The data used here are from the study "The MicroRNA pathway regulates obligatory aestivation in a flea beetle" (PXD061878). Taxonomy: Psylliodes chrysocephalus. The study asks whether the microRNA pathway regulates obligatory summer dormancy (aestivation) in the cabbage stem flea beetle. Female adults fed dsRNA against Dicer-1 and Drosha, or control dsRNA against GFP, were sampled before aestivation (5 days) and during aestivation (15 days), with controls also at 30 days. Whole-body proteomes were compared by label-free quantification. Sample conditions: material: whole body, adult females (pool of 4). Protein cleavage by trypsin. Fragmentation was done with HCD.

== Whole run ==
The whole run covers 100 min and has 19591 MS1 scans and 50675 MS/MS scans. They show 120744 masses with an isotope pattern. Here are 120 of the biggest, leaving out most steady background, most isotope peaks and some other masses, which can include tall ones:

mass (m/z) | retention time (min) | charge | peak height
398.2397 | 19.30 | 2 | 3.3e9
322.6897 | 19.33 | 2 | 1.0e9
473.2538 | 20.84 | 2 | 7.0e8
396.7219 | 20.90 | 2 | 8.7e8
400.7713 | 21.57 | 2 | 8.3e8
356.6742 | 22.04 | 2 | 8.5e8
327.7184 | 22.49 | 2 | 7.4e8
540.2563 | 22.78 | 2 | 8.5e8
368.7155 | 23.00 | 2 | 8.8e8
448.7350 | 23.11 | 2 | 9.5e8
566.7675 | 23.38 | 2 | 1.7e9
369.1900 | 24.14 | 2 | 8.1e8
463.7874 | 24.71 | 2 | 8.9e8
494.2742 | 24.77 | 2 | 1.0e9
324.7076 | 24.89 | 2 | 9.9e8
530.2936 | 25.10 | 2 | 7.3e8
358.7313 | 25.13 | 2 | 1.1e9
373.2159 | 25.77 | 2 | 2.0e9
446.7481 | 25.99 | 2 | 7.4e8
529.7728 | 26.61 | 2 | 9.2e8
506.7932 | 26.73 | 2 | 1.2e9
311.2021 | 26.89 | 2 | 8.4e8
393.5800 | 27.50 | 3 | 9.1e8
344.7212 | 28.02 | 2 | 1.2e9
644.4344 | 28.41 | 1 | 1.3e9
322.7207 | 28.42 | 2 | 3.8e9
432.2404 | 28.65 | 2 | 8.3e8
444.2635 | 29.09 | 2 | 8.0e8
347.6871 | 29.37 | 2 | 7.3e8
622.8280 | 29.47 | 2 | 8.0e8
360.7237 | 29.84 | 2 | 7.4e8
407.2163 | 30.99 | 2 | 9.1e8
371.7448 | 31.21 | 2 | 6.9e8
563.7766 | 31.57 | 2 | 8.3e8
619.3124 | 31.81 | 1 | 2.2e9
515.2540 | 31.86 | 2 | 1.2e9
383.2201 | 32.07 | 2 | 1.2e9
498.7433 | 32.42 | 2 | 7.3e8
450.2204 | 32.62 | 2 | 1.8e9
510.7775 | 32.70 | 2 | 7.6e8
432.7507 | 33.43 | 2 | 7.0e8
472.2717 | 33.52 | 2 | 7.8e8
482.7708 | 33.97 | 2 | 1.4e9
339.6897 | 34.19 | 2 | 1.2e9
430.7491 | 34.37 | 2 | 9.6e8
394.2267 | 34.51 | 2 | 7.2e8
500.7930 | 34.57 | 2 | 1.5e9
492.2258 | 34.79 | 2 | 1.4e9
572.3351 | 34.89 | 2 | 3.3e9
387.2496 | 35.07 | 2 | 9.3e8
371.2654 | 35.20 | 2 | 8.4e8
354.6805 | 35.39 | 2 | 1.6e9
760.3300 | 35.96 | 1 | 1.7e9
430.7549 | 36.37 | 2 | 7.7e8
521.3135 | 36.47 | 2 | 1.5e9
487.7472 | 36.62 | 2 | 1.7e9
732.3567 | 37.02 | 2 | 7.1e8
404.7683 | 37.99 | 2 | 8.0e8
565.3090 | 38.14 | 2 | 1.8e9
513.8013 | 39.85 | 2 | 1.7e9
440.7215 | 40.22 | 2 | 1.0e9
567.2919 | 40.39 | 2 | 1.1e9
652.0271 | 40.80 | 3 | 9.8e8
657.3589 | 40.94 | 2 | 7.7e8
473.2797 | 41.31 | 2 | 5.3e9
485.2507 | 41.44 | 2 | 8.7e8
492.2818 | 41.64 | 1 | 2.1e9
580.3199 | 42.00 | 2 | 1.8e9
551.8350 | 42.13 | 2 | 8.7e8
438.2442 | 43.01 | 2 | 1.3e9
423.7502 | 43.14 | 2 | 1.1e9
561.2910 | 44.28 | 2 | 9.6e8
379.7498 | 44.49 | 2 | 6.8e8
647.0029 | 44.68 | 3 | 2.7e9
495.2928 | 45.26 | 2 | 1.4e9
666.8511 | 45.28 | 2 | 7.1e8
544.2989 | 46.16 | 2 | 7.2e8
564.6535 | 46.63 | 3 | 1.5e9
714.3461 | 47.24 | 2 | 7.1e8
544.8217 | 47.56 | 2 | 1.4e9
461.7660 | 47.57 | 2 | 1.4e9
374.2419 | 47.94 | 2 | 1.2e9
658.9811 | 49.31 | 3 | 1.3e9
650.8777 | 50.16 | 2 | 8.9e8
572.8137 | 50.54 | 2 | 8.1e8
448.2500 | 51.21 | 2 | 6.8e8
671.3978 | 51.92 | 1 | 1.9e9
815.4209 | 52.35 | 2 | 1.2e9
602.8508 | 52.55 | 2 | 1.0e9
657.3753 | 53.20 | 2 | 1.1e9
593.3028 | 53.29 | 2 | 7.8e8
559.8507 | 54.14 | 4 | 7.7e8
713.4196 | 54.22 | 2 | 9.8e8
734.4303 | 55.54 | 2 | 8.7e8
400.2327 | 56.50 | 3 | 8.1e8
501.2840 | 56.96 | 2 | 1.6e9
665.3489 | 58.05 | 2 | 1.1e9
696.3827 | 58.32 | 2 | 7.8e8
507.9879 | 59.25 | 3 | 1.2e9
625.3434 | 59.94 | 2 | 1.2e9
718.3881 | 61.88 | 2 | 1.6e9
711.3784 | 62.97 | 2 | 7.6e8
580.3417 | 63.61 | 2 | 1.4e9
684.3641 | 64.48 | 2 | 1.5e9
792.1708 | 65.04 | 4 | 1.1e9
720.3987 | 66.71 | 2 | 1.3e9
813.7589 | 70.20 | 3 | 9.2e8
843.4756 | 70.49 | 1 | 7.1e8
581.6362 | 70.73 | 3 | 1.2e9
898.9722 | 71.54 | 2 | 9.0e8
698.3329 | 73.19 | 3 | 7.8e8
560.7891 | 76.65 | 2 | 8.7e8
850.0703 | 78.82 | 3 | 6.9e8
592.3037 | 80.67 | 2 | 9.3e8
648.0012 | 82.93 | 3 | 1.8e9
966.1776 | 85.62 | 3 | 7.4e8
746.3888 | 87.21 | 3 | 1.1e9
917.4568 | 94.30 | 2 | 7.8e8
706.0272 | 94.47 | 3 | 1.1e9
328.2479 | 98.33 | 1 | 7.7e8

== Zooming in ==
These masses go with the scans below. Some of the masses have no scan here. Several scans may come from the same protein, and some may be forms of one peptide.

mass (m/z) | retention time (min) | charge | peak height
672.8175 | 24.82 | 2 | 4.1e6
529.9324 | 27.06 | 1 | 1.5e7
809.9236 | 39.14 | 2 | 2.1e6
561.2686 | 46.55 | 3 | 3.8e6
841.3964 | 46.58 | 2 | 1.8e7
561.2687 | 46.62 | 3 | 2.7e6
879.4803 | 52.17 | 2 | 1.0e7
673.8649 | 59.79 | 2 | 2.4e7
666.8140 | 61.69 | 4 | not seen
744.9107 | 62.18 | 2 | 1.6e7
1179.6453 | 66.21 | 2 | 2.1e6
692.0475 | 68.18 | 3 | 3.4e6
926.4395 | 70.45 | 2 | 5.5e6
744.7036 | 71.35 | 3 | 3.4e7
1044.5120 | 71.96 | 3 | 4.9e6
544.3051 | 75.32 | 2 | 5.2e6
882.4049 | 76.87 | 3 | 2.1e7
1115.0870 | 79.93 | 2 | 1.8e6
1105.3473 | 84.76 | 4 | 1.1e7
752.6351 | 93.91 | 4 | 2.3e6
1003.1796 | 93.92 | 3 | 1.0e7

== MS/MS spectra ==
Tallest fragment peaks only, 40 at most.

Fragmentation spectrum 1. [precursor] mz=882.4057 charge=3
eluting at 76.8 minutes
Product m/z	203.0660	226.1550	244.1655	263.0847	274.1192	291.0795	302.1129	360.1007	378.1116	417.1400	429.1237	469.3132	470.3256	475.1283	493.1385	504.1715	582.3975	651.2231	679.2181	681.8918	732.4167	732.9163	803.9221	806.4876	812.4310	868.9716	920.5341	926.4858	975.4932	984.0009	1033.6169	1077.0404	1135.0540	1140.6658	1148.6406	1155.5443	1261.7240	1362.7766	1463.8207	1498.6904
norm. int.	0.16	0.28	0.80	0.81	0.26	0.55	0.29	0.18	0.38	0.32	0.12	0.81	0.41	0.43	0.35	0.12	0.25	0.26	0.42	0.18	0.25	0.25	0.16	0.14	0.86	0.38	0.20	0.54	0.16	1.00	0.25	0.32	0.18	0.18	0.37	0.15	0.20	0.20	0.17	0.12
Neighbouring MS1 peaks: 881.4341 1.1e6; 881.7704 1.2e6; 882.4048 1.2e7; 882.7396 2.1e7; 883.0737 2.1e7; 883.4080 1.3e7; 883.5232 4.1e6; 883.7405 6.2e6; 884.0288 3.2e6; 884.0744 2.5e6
Rank 1: C[+39.9949]FSDWDDIC[+57.0215]TTLDLNSHLPKPK
How sure: more likely than not, 75%
Source protein: Failed axon connections (PSYICH_LOCUS10171, A0A9P0D4A9), if the peptide is right
What each peak is: 244.1655 (y2), 469.3132 (y4), 582.3975 (y5), 806.4876 (y7), 920.5341 (y8), 1033.6169 (y9), 1148.6406 (y10), 1261.7240 (y11), 1362.7766 (y12), 681.8918 (y12^2), 1463.8207 (y13), 732.4167 (y13^2), 812.4310 (y14^2), 868.9716 (y15^2), 926.4858 (y16^2), 984.0009 (y17^2), 1077.0404 (y18^2), 291.0795 (b2), 378.1116 (b3), 493.1385 (b4), 679.2181 (b5), 226.1550 (y2-H2O), 803.9221 (y14-NH3^2), 975.4932 (y17-NH3^2), 360.1007 (b3-H2O), 475.1283 (b4-H2O), 263.0847 (a2), 651.2231 (a5), 203.0660 (int. SD), 274.1192 (int. DW-CO), 302.1129 (int. DW), 417.1400 (int. DWD), 504.1715 (int. SDWD), 732.9163 (y13^2+i)

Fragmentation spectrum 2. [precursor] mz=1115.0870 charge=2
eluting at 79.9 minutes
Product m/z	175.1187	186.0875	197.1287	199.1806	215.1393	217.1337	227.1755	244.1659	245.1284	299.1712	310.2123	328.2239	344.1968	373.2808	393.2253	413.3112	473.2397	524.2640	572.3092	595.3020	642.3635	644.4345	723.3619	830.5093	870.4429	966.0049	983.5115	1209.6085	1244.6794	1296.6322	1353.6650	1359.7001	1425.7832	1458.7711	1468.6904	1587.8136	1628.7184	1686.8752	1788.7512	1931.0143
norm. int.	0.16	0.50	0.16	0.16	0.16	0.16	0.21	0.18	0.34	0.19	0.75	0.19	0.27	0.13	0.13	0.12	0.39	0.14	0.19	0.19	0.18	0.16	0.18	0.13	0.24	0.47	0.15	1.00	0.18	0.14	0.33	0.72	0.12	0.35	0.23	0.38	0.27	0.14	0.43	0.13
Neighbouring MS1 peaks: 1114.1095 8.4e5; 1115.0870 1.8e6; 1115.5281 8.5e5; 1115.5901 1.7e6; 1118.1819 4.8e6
Rank 1: GQLPFVEVN[+0.9840]GDEIADSAIIIK
How sure: almost certain, 99%
Source protein: Failed axon connections (PSYICH_LOCUS10171, A0A9P0D4A9)
What each peak is: 373.2808 (y3), 644.4345 (y6), 1244.6794 (y12), 1359.7001 (y13), 1458.7711 (y14), 1587.8136 (y15), 1686.8752 (y16), 1931.0143 (y18), 966.0049 (y18^2), 186.0875 (b2), 299.1712 (b3), 642.3635 (b6), 344.1968 (int. PFV), 473.2397 (int. PFVE), 572.3092 (int. PFVEV)

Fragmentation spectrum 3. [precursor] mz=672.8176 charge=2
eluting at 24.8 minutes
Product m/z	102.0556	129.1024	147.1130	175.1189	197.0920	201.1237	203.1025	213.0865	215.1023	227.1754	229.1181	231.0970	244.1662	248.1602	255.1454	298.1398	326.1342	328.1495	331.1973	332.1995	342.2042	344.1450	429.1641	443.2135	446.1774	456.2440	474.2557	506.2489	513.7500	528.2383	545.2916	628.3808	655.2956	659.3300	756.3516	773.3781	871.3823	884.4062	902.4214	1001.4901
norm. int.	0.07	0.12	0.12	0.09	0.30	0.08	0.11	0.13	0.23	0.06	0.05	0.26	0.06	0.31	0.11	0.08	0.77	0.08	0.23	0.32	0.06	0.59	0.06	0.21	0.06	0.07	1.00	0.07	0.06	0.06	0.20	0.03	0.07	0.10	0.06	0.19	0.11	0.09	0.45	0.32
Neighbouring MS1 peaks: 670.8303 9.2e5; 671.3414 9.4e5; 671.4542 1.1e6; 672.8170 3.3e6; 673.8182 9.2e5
Rank 1: [+42.0106]-ATEVENNAPETK
How sure: almost certain, 99%
Source protein: Failed axon connections (PSYICH_LOCUS10171, A0A9P0D4A9)
What each peak is: 147.1130 (y1), 248.1602 (y2), 474.2557 (y4), 545.2916 (y5), 659.3300 (y6), 773.3781 (y7), 902.4214 (y8), 1001.4901 (y9), 215.1023 (b2), 344.1450 (b3), 443.2135 (b4), 871.3823 (b8), 129.1024 (y1-H2O), 456.2440 (y4-H2O), 756.3516 (y7-NH3), 884.4062 (y8-H2O), 197.0920 (b2-H2O), 326.1342 (b3-H2O), 201.1237 (int. EV-CO), 203.1025 (int. TE-CO), 213.0865 (int. TE-H2O), 229.1181 (int. EV), 231.0970 (int. TE), 298.1398 (int. APE), 328.1495 (int. PET), 102.0556 (immonium E)

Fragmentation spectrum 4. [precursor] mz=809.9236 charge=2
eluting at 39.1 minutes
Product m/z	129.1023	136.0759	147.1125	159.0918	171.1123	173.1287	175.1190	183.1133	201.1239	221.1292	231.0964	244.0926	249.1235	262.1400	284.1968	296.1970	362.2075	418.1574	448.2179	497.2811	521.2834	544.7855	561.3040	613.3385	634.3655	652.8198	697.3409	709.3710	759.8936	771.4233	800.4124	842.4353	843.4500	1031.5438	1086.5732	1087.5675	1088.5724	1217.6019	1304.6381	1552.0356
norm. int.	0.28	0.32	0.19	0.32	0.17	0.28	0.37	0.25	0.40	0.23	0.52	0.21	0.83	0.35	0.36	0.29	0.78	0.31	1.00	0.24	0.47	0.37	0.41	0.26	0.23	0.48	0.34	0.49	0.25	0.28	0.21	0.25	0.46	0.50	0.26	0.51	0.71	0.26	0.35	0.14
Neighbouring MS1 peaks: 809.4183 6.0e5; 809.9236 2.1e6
Rank 1: VTLSEGPYHIAQFR via the M+1 peak
How sure: almost certain, 99%
Source protein: Dynamin-like GTPase OPA1, mitochondrial (PSYICH_LOCUS5779, A0A9P0GBF7)
What each peak is: 175.1190 (y1), 521.2834 (y4), 634.3655 (y5), 771.4233 (y6), 1031.5438 (y8), 1088.5724 (y9), 544.7855 (y9^2), 1217.6019 (y10), 1304.6381 (y11), 652.8198 (y11^2), 709.3710 (y12^2), 759.8936 (y13^2), 201.1239 (b2), 183.1133 (b2-H2O), 296.1970 (b3-H2O), 173.1287 (a2), 800.4124 (prec-H2O^2), 136.0759 (immonium Y)

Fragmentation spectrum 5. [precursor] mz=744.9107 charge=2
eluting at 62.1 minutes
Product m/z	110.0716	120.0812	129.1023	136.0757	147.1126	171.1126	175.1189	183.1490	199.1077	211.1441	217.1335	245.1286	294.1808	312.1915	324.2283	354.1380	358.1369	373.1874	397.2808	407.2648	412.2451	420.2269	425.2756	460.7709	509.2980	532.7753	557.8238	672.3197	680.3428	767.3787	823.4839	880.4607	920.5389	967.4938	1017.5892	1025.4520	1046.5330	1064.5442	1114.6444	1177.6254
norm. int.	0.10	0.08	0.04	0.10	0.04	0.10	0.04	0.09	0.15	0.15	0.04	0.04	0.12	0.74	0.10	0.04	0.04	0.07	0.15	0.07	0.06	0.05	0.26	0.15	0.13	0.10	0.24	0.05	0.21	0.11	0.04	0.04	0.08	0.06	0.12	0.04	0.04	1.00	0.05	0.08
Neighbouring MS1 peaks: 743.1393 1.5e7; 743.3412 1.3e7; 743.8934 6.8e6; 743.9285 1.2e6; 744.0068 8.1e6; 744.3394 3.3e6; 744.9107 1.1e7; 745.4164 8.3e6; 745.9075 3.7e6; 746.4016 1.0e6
Rank 1: TPLLPSLSPYC[+57.0215]LK
How sure: almost certain, 99%
Source protein: Failed axon connections (PSYICH_LOCUS10171, A0A9P0D4A9)
What each peak is: 147.1126 (y1), 420.2269 (y3), 680.3428 (y5), 767.3787 (y6), 880.4607 (y7), 967.4938 (y8), 1064.5442 (y9), 532.7753 (y9^2), 1177.6254 (y10), 199.1077 (b2), 312.1915 (b3), 425.2756 (b4), 129.1023 (y1-H2O), 1046.5330 (y9-H2O), 294.1808 (b3-H2O), 407.2648 (b4-H2O), 171.1126 (a2), 397.2808 (a4), 183.1490 (int. PL-CO), 211.1441 (int. PL), 324.2283 (int. PLL), 136.0757 (immonium Y)

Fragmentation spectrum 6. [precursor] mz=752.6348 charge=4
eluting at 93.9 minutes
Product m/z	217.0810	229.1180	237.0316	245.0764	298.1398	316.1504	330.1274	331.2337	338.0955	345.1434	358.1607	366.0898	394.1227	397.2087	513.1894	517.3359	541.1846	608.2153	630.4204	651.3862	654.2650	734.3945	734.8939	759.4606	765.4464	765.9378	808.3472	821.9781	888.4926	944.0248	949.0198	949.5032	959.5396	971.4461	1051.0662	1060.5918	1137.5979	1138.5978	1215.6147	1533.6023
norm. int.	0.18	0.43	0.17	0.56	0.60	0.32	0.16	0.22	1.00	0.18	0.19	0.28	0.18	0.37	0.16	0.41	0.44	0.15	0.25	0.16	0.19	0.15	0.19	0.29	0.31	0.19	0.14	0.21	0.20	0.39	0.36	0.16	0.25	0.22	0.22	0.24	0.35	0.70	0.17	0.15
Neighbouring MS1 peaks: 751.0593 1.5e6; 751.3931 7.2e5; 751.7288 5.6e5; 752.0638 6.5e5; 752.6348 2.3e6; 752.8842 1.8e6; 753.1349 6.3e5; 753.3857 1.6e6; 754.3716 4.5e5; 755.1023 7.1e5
Rank 1: DLSVYDDVDVDELLDKLTAEEISVLAK
How sure: almost certain, 99%
Source protein: Tropomodulin (PSYICH_LOCUS10988, A0A9P0GF19)
What each peak is: 331.2337 (y3), 517.3359 (y5), 630.4204 (y6), 759.4606 (y7), 888.4926 (y8), 959.5396 (y9), 1060.5918 (y10), 651.3862 (y12^2), 765.4464 (y14^2), 821.9781 (y15^2), 944.0248 (y17^2), 1051.0662 (y19^2), 1215.6147 (y22^2), 229.1180 (b2), 316.1504 (b3), 808.3472 (b7), 298.1398 (b3-H2O), 397.2087 (b4-H2O), 217.0810 (int. DE-CO), 245.0764 (int. DE), 330.1274 (int. DDV), 358.1607 (int. DEL), 394.1227 (int. YDD)

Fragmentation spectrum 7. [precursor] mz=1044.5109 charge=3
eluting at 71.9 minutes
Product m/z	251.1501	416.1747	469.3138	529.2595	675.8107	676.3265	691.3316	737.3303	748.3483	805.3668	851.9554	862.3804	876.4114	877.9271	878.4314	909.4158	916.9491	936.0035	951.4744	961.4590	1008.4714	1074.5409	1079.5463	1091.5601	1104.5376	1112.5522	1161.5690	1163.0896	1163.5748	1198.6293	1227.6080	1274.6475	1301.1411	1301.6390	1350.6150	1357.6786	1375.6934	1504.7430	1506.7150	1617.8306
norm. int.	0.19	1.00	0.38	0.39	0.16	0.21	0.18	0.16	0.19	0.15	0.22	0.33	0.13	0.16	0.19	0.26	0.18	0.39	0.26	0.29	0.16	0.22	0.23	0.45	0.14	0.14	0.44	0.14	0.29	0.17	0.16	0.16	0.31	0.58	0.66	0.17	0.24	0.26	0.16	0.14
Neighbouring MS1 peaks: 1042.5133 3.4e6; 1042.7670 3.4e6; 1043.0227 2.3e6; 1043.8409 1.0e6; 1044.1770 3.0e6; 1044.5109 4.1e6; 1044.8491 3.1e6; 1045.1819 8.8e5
Rank 1: MFHLFEALNGNTHLETLSLVNC[+57.0215]NLADR via the M+2 peak
How sure: highly likely, 90%
Other contenders: MFHLFEALN[+0.9840]GNTHLETLSLVNC[+57.0215]NLADR via the M+1 peak [less likely, 5%]
The 1 Da shift has two readings: isotope or deamidation.
Source protein: Tropomodulin (PSYICH_LOCUS10988, A0A9P0GF19)
What each peak is for the leading candidate: 748.3483 (y6), 862.3804 (y7), 961.4590 (y8), 1074.5409 (y9), 1161.5690 (y10), 1274.6475 (y11), 1375.6934 (y12), 1504.7430 (y13), 1617.8306 (y14), 1163.0896 (y21^2), 1227.6080 (y22^2), 1301.1411 (y23^2), 1357.6786 (y24^2), 416.1747 (b3), 529.2595 (b4), 676.3265 (b5), 805.3668 (b6), 876.4114 (b7), 877.9271 (b15^2), 251.1501 (int. HL), 878.4314 (b15^2+i), 1301.6390 (y23^2+i)

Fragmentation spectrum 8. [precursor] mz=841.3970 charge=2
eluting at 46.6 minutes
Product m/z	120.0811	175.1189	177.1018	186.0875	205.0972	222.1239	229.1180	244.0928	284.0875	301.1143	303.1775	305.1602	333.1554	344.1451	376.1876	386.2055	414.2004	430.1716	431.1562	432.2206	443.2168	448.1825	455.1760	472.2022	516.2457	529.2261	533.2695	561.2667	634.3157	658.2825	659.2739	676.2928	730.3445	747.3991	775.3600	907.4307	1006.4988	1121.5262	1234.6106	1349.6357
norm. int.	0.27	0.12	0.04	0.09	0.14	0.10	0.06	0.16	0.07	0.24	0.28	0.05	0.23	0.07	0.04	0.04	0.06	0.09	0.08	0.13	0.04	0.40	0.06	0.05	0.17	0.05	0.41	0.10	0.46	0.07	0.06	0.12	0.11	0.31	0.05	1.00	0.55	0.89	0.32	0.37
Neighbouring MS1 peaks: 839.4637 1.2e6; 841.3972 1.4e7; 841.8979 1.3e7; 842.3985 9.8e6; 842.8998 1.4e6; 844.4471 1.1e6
Rank 1: FGQDLDVC[+57.0215]LTTEQR
How sure: almost certain, 99%
Source protein: Failed axon connections (PSYICH_LOCUS10171, A0A9P0D4A9)
What each peak is: 175.1189 (y1), 303.1775 (y2), 432.2206 (y3), 533.2695 (y4), 634.3157 (y5), 747.3991 (y6), 907.4307 (y7), 1006.4988 (y8), 1121.5262 (y9), 1234.6106 (y10), 1349.6357 (y11), 205.0972 (b2), 333.1554 (b3), 448.1825 (b4), 561.2667 (b5), 676.2928 (b6), 775.3600 (b7), 516.2457 (y4-NH3), 730.3445 (y12-H2O^2), 430.1716 (b4-H2O), 431.1562 (b4-NH3), 658.2825 (b6-H2O), 659.2739 (b6-NH3), 177.1018 (a2), 305.1602 (a3), 186.0875 (int. GQ), 229.1180 (int. DL), 244.0928 (int. QD), 301.1143 (int. GQD), 344.1451 (int. DLD), 414.2004 (int. GQDL), 443.2168 (int. DLDV), 472.2022 (int. QDLD), 120.0811 (immonium F)

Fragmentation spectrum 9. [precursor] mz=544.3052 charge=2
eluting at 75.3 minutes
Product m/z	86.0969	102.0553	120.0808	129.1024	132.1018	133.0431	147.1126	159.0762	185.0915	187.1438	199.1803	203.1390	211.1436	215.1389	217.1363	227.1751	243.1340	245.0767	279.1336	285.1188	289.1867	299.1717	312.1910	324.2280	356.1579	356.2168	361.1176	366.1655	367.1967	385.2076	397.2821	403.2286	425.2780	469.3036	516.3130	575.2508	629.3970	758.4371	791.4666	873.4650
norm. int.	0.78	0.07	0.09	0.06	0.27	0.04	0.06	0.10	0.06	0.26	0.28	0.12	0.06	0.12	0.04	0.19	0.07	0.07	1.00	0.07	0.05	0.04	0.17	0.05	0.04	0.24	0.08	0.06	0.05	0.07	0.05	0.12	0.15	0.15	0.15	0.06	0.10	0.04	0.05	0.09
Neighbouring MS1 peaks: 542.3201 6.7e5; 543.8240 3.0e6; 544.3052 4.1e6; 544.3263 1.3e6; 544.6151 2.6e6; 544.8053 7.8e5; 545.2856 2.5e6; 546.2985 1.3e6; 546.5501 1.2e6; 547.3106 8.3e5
Against scan 5, this peptide measures about 401.21 Da lighter. Recurring here: scan 5's b3 and b4. Shifted by that mass: that scan's y5 to 279.1336 (y2 here), y6 to 366.1655 (y3 here).
Rank 1: TPLLPSLSPY
How sure: more likely than not, 75%
Source protein: Failed axon connections (PSYICH_LOCUS10171, A0A9P0D4A9), if the peptide is right
What each peak is: 279.1336 (y2), 366.1655 (y3), 312.1910 (b3), 425.2780 (b4), 791.4666 (b8-H2O), 397.2821 (a4), 324.2280 (int. PLL), 385.2076 (int. PSLS), 86.0969 (immonium L/I)

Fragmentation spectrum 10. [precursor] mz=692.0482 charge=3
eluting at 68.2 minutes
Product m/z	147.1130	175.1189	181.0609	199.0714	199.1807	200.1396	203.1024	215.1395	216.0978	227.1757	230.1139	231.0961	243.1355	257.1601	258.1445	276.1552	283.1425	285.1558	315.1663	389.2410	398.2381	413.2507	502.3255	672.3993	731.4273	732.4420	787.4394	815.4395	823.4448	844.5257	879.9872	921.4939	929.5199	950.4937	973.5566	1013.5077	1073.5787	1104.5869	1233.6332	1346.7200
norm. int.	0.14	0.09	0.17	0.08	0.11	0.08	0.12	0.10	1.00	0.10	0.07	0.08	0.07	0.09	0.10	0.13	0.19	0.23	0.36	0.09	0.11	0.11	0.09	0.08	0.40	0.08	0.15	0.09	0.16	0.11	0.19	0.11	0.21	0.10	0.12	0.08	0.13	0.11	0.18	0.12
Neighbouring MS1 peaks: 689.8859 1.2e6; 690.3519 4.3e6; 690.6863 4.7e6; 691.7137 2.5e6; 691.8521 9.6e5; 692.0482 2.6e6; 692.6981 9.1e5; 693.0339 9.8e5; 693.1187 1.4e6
Rank 1: SQVLGNKIEMEITQLIEK via the M+1 peak
How sure: almost certain, 99%
Source protein: Tropomodulin (PSYICH_LOCUS10988, A0A9P0GF19)
What each peak is: 147.1130 (y1), 276.1552 (y2), 389.2410 (y3), 502.3255 (y4), 731.4273 (y6), 973.5566 (y8), 1104.5869 (y9), 1233.6332 (y10), 1346.7200 (y11), 823.4448 (y14^2), 879.9872 (y15^2), 929.5199 (y16^2), 216.0978 (b2), 315.1663 (b3), 258.1445 (y2-H2O), 199.0714 (b2-NH3), 199.1807 (int. LI-CO), 215.1395 (int. IT), 227.1757 (int. LI), 230.1139 (int. TQ), 243.1355 (int. IE), 285.1558 (int. LGN), 398.2381 (int. QVLG), 413.2507 (int. LGNK)

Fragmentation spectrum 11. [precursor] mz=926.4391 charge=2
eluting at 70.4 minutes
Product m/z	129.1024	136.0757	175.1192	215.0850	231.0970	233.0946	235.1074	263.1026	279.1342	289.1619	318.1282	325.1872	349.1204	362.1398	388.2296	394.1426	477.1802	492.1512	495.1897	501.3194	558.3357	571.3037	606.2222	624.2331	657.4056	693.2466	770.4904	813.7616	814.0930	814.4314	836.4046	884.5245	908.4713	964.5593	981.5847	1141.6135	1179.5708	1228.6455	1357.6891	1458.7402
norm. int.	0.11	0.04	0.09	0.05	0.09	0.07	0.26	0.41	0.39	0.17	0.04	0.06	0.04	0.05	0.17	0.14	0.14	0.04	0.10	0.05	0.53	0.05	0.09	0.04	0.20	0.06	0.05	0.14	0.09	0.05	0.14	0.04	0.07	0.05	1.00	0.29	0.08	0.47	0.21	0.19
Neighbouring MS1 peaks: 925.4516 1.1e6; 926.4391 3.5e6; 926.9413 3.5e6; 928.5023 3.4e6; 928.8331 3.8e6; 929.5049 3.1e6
Rank 1: DFMTESC[+57.0215]PNLVGLVNR
How sure: almost certain, 99%
Source protein: Failed axon connections (PSYICH_LOCUS10171, A0A9P0D4A9)
What each peak is: 175.1192 (y1), 289.1619 (y2), 388.2296 (y3), 501.3194 (y4), 558.3357 (y5), 657.4056 (y6), 770.4904 (y7), 884.5245 (y8), 981.5847 (y9), 1141.6135 (y10), 1228.6455 (y11), 1357.6891 (y12), 1458.7402 (y13), 263.1026 (b2), 394.1426 (b3), 495.1897 (b4), 624.2331 (b5), 964.5593 (y9-NH3), 477.1802 (b4-H2O), 606.2222 (b5-H2O), 235.1074 (a2), 215.0850 (int. MT-H2O), 231.0970 (int. TE), 233.0946 (int. MT), 318.1282 (int. TES), 325.1872 (int. PNL), 362.1398 (int. MTE)

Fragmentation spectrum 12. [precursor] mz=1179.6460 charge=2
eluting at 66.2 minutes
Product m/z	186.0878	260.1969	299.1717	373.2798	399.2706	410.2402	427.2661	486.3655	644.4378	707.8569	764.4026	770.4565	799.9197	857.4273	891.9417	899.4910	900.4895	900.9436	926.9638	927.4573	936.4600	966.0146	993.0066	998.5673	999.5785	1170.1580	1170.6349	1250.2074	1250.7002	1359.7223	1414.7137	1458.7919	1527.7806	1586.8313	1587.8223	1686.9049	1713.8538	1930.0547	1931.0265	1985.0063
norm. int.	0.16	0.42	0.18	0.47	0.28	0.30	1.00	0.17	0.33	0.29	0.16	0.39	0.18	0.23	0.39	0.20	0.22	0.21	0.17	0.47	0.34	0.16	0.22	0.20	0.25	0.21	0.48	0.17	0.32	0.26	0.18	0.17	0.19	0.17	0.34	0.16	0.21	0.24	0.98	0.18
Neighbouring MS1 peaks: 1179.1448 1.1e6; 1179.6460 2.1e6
Rank 1: KGQLPFVEVN[+0.9840]GDEIADSAIIIK via the M+1 peak
How sure: highly likely, 90%
Source protein: Failed axon connections (PSYICH_LOCUS10171, A0A9P0D4A9)
What each peak is: 260.1969 (y2), 373.2798 (y3), 486.3655 (y4), 644.4378 (y6), 1359.7223 (y13), 1458.7919 (y14), 1587.8223 (y15), 1686.9049 (y16), 1931.0265 (y18), 966.0146 (y18^2), 427.2661 (b4), 770.4565 (b7), 899.4910 (b8), 998.5673 (b9), 1170.6349 (b11), 1414.7137 (b13), 707.8569 (b13^2), 1527.7806 (b14), 764.4026 (b14^2), 799.9197 (b15^2), 1713.8538 (b16), 857.4273 (b16^2), 900.9436 (b17^2), 936.4600 (b18^2), 1985.0063 (b19), 993.0066 (b19^2), 410.2402 (b4-NH3), 891.9417 (b17-H2O^2), 927.4573 (b18-H2O^2), 1170.1580 (prec-H2O^2), 186.0878 (int. GQ), 299.1717 (int. GQL), 900.4895 (b8+i), 999.5785 (b9+i)

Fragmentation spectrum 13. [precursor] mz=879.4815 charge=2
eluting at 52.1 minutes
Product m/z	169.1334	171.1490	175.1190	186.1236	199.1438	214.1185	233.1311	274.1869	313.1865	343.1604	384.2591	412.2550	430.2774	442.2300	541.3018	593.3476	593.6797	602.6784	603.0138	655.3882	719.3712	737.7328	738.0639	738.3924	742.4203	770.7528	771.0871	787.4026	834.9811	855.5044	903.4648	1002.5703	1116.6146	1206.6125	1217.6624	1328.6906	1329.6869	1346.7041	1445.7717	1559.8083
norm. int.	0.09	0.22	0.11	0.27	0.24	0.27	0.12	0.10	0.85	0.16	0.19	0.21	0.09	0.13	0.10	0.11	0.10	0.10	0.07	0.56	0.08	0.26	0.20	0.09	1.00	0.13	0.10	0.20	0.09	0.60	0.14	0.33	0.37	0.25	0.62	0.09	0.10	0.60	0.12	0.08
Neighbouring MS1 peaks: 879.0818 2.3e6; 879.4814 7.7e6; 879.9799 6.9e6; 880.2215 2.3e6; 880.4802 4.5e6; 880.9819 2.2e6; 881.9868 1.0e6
Rank 1: VVNVETNFISPQGVVR
How sure: almost certain, 99%
Source protein: Tropomodulin (PSYICH_LOCUS10988, A0A9P0GF19)
What each peak is: 175.1190 (y1), 274.1869 (y2), 430.2774 (y4), 655.3882 (y6), 742.4203 (y7), 855.5044 (y8), 1002.5703 (y9), 1116.6146 (y10), 1217.6624 (y11), 1346.7041 (y12), 1445.7717 (y13), 1559.8083 (y14), 199.1438 (b2), 313.1865 (b3), 412.2550 (b4), 541.3018 (b5), 903.4648 (b8), 1328.6906 (b12), 1329.6869 (y12-NH3), 171.1490 (a2), 384.2591 (a4), 186.1236 (int. VN-CO), 214.1185 (int. VN), 343.1604 (int. NVE), 442.2300 (int. VNVE)

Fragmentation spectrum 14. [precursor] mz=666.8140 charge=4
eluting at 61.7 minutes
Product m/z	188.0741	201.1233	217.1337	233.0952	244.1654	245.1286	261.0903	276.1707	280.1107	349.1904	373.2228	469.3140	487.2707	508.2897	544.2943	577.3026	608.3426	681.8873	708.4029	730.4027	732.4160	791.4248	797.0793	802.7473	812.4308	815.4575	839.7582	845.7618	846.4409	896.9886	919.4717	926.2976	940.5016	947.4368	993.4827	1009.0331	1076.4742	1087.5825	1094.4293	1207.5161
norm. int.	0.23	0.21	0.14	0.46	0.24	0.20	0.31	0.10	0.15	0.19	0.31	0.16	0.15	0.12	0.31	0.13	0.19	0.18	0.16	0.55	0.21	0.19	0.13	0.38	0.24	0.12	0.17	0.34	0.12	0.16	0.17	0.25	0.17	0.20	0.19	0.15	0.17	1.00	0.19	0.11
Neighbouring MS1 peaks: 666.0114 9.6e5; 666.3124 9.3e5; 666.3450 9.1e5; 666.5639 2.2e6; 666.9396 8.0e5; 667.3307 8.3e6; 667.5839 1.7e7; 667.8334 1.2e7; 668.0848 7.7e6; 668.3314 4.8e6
Rank 1: C[+57.0215]FSDWDDIC[+57.0215]TTLDLNSHLPKPK via the M+2 peak
How sure: highly likely, 90%
Source protein: Failed axon connections (PSYICH_LOCUS10171, A0A9P0D4A9)
What each peak is: 244.1654 (y2), 469.3140 (y4), 681.8873 (y12^2), 732.4160 (y13^2), 812.4308 (y14^2), 926.2976 (b7), 280.1107 (a2)

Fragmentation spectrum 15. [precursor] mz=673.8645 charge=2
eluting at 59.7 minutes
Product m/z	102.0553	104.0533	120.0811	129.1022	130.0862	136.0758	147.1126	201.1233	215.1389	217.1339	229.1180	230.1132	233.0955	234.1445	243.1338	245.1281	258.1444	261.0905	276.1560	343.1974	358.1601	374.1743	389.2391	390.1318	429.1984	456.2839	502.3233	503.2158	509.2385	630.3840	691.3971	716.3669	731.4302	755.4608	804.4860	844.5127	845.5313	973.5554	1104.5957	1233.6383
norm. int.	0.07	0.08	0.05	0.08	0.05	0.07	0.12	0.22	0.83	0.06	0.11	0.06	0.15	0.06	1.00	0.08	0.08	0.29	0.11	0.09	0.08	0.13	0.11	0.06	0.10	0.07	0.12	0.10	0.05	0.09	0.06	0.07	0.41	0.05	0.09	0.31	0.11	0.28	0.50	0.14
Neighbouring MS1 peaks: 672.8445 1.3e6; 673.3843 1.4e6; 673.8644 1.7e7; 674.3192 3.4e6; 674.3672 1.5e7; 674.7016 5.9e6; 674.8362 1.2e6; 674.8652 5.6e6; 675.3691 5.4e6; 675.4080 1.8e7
Rank 1: IEMEITQLIEK
How sure: almost certain, 99%
Source protein: Tropomodulin (PSYICH_LOCUS10988, A0A9P0GF19)
What each peak is: 147.1126 (y1), 276.1560 (y2), 389.2391 (y3), 502.3233 (y4), 630.3840 (y5), 731.4302 (y6), 844.5127 (y7), 973.5554 (y8), 1104.5957 (y9), 1233.6383 (y10), 243.1338 (b2), 374.1743 (b3), 503.2158 (b4), 129.1022 (y1-H2O), 130.0862 (y1-NH3), 258.1444 (y2-H2O), 215.1389 (a2), 230.1132 (int. TQ), 233.0955 (int. EM-CO), 261.0905 (int. EM), 343.1974 (int. ITQ), 390.1318 (int. EME), 456.2839 (int. ITQL), 102.0553 (immonium E), 104.0533 (immonium M)

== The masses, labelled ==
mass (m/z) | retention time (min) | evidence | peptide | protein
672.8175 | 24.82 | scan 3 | [+42.0106]-ATEVENNAPETK | Failed axon connections (A0A9P0D4A9)
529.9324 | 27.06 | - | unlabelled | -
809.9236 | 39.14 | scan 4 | VTLSEGPYHIAQFR via the M+1 peak | Dynamin-like GTPase OPA1, mitochondrial (A0A9P0GBF7)
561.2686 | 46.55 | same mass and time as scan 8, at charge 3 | FGQDLDVC[+57.0215]LTTEQR | Failed axon connections (A0A9P0D4A9)
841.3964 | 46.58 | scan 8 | FGQDLDVC[+57.0215]LTTEQR | Failed axon connections (A0A9P0D4A9)
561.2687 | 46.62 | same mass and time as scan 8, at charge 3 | FGQDLDVC[+57.0215]LTTEQR | Failed axon connections (A0A9P0D4A9)
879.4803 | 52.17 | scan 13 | VVNVETNFISPQGVVR | Tropomodulin (A0A9P0GF19)
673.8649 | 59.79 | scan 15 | IEMEITQLIEK | Tropomodulin (A0A9P0GF19)
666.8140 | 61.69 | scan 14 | C[+57.0215]FSDWDDIC[+57.0215]TTLDLNSHLPKPK via the M+2 peak | Failed axon connections (A0A9P0D4A9)
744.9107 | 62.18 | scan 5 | TPLLPSLSPYC[+57.0215]LK | Failed axon connections (A0A9P0D4A9)
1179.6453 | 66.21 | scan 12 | KGQLPFVEVN[+0.9840]GDEIADSAIIIK via the M+1 peak | Failed axon connections (A0A9P0D4A9)
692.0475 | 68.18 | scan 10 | SQVLGNKIEMEITQLIEK via the M+1 peak | Tropomodulin (A0A9P0GF19)
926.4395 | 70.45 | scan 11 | DFMTESC[+57.0215]PNLVGLVNR | Failed axon connections (A0A9P0D4A9)
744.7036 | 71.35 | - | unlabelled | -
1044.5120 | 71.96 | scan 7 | MFHLFEALNGNTHLETLSLVNC[+57.0215]NLADR via the M+2 peak | Tropomodulin (A0A9P0GF19)
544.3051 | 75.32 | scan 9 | TPLLPSLSPY (uncertain) | Failed axon connections (A0A9P0D4A9), if the peptide is right
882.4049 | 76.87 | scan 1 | C[+39.9949]FSDWDDIC[+57.0215]TTLDLNSHLPKPK (uncertain) | Failed axon connections (A0A9P0D4A9), if the peptide is right
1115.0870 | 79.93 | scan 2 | GQLPFVEVN[+0.9840]GDEIADSAIIIK | Failed axon connections (A0A9P0D4A9)
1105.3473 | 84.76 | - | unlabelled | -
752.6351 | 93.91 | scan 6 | DLSVYDDVDVDELLDKLTAEEISVLAK | Tropomodulin (A0A9P0GF19)
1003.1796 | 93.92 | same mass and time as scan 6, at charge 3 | DLSVYDDVDVDELLDKLTAEEISVLAK | Tropomodulin (A0A9P0GF19)

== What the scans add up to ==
- Scans 2, 3, 5, 8, 11, 12 and 14: 7 peptides of Failed axon connections (PSYICH_LOCUS10171, A0A9P0D4A9). These scans cover residues 2-13, 70-82, 107-128, 134-147, 282-297 and 302-323 of its 377 residues. Scans 1 and 9 may belong here too.
- Scans 6, 7, 10, 13 and 15: 5 peptides of Tropomodulin (PSYICH_LOCUS10988, A0A9P0GF19). These scans cover residues 49-75, 258-284, 301-316 and 337-354 of its 407 residues.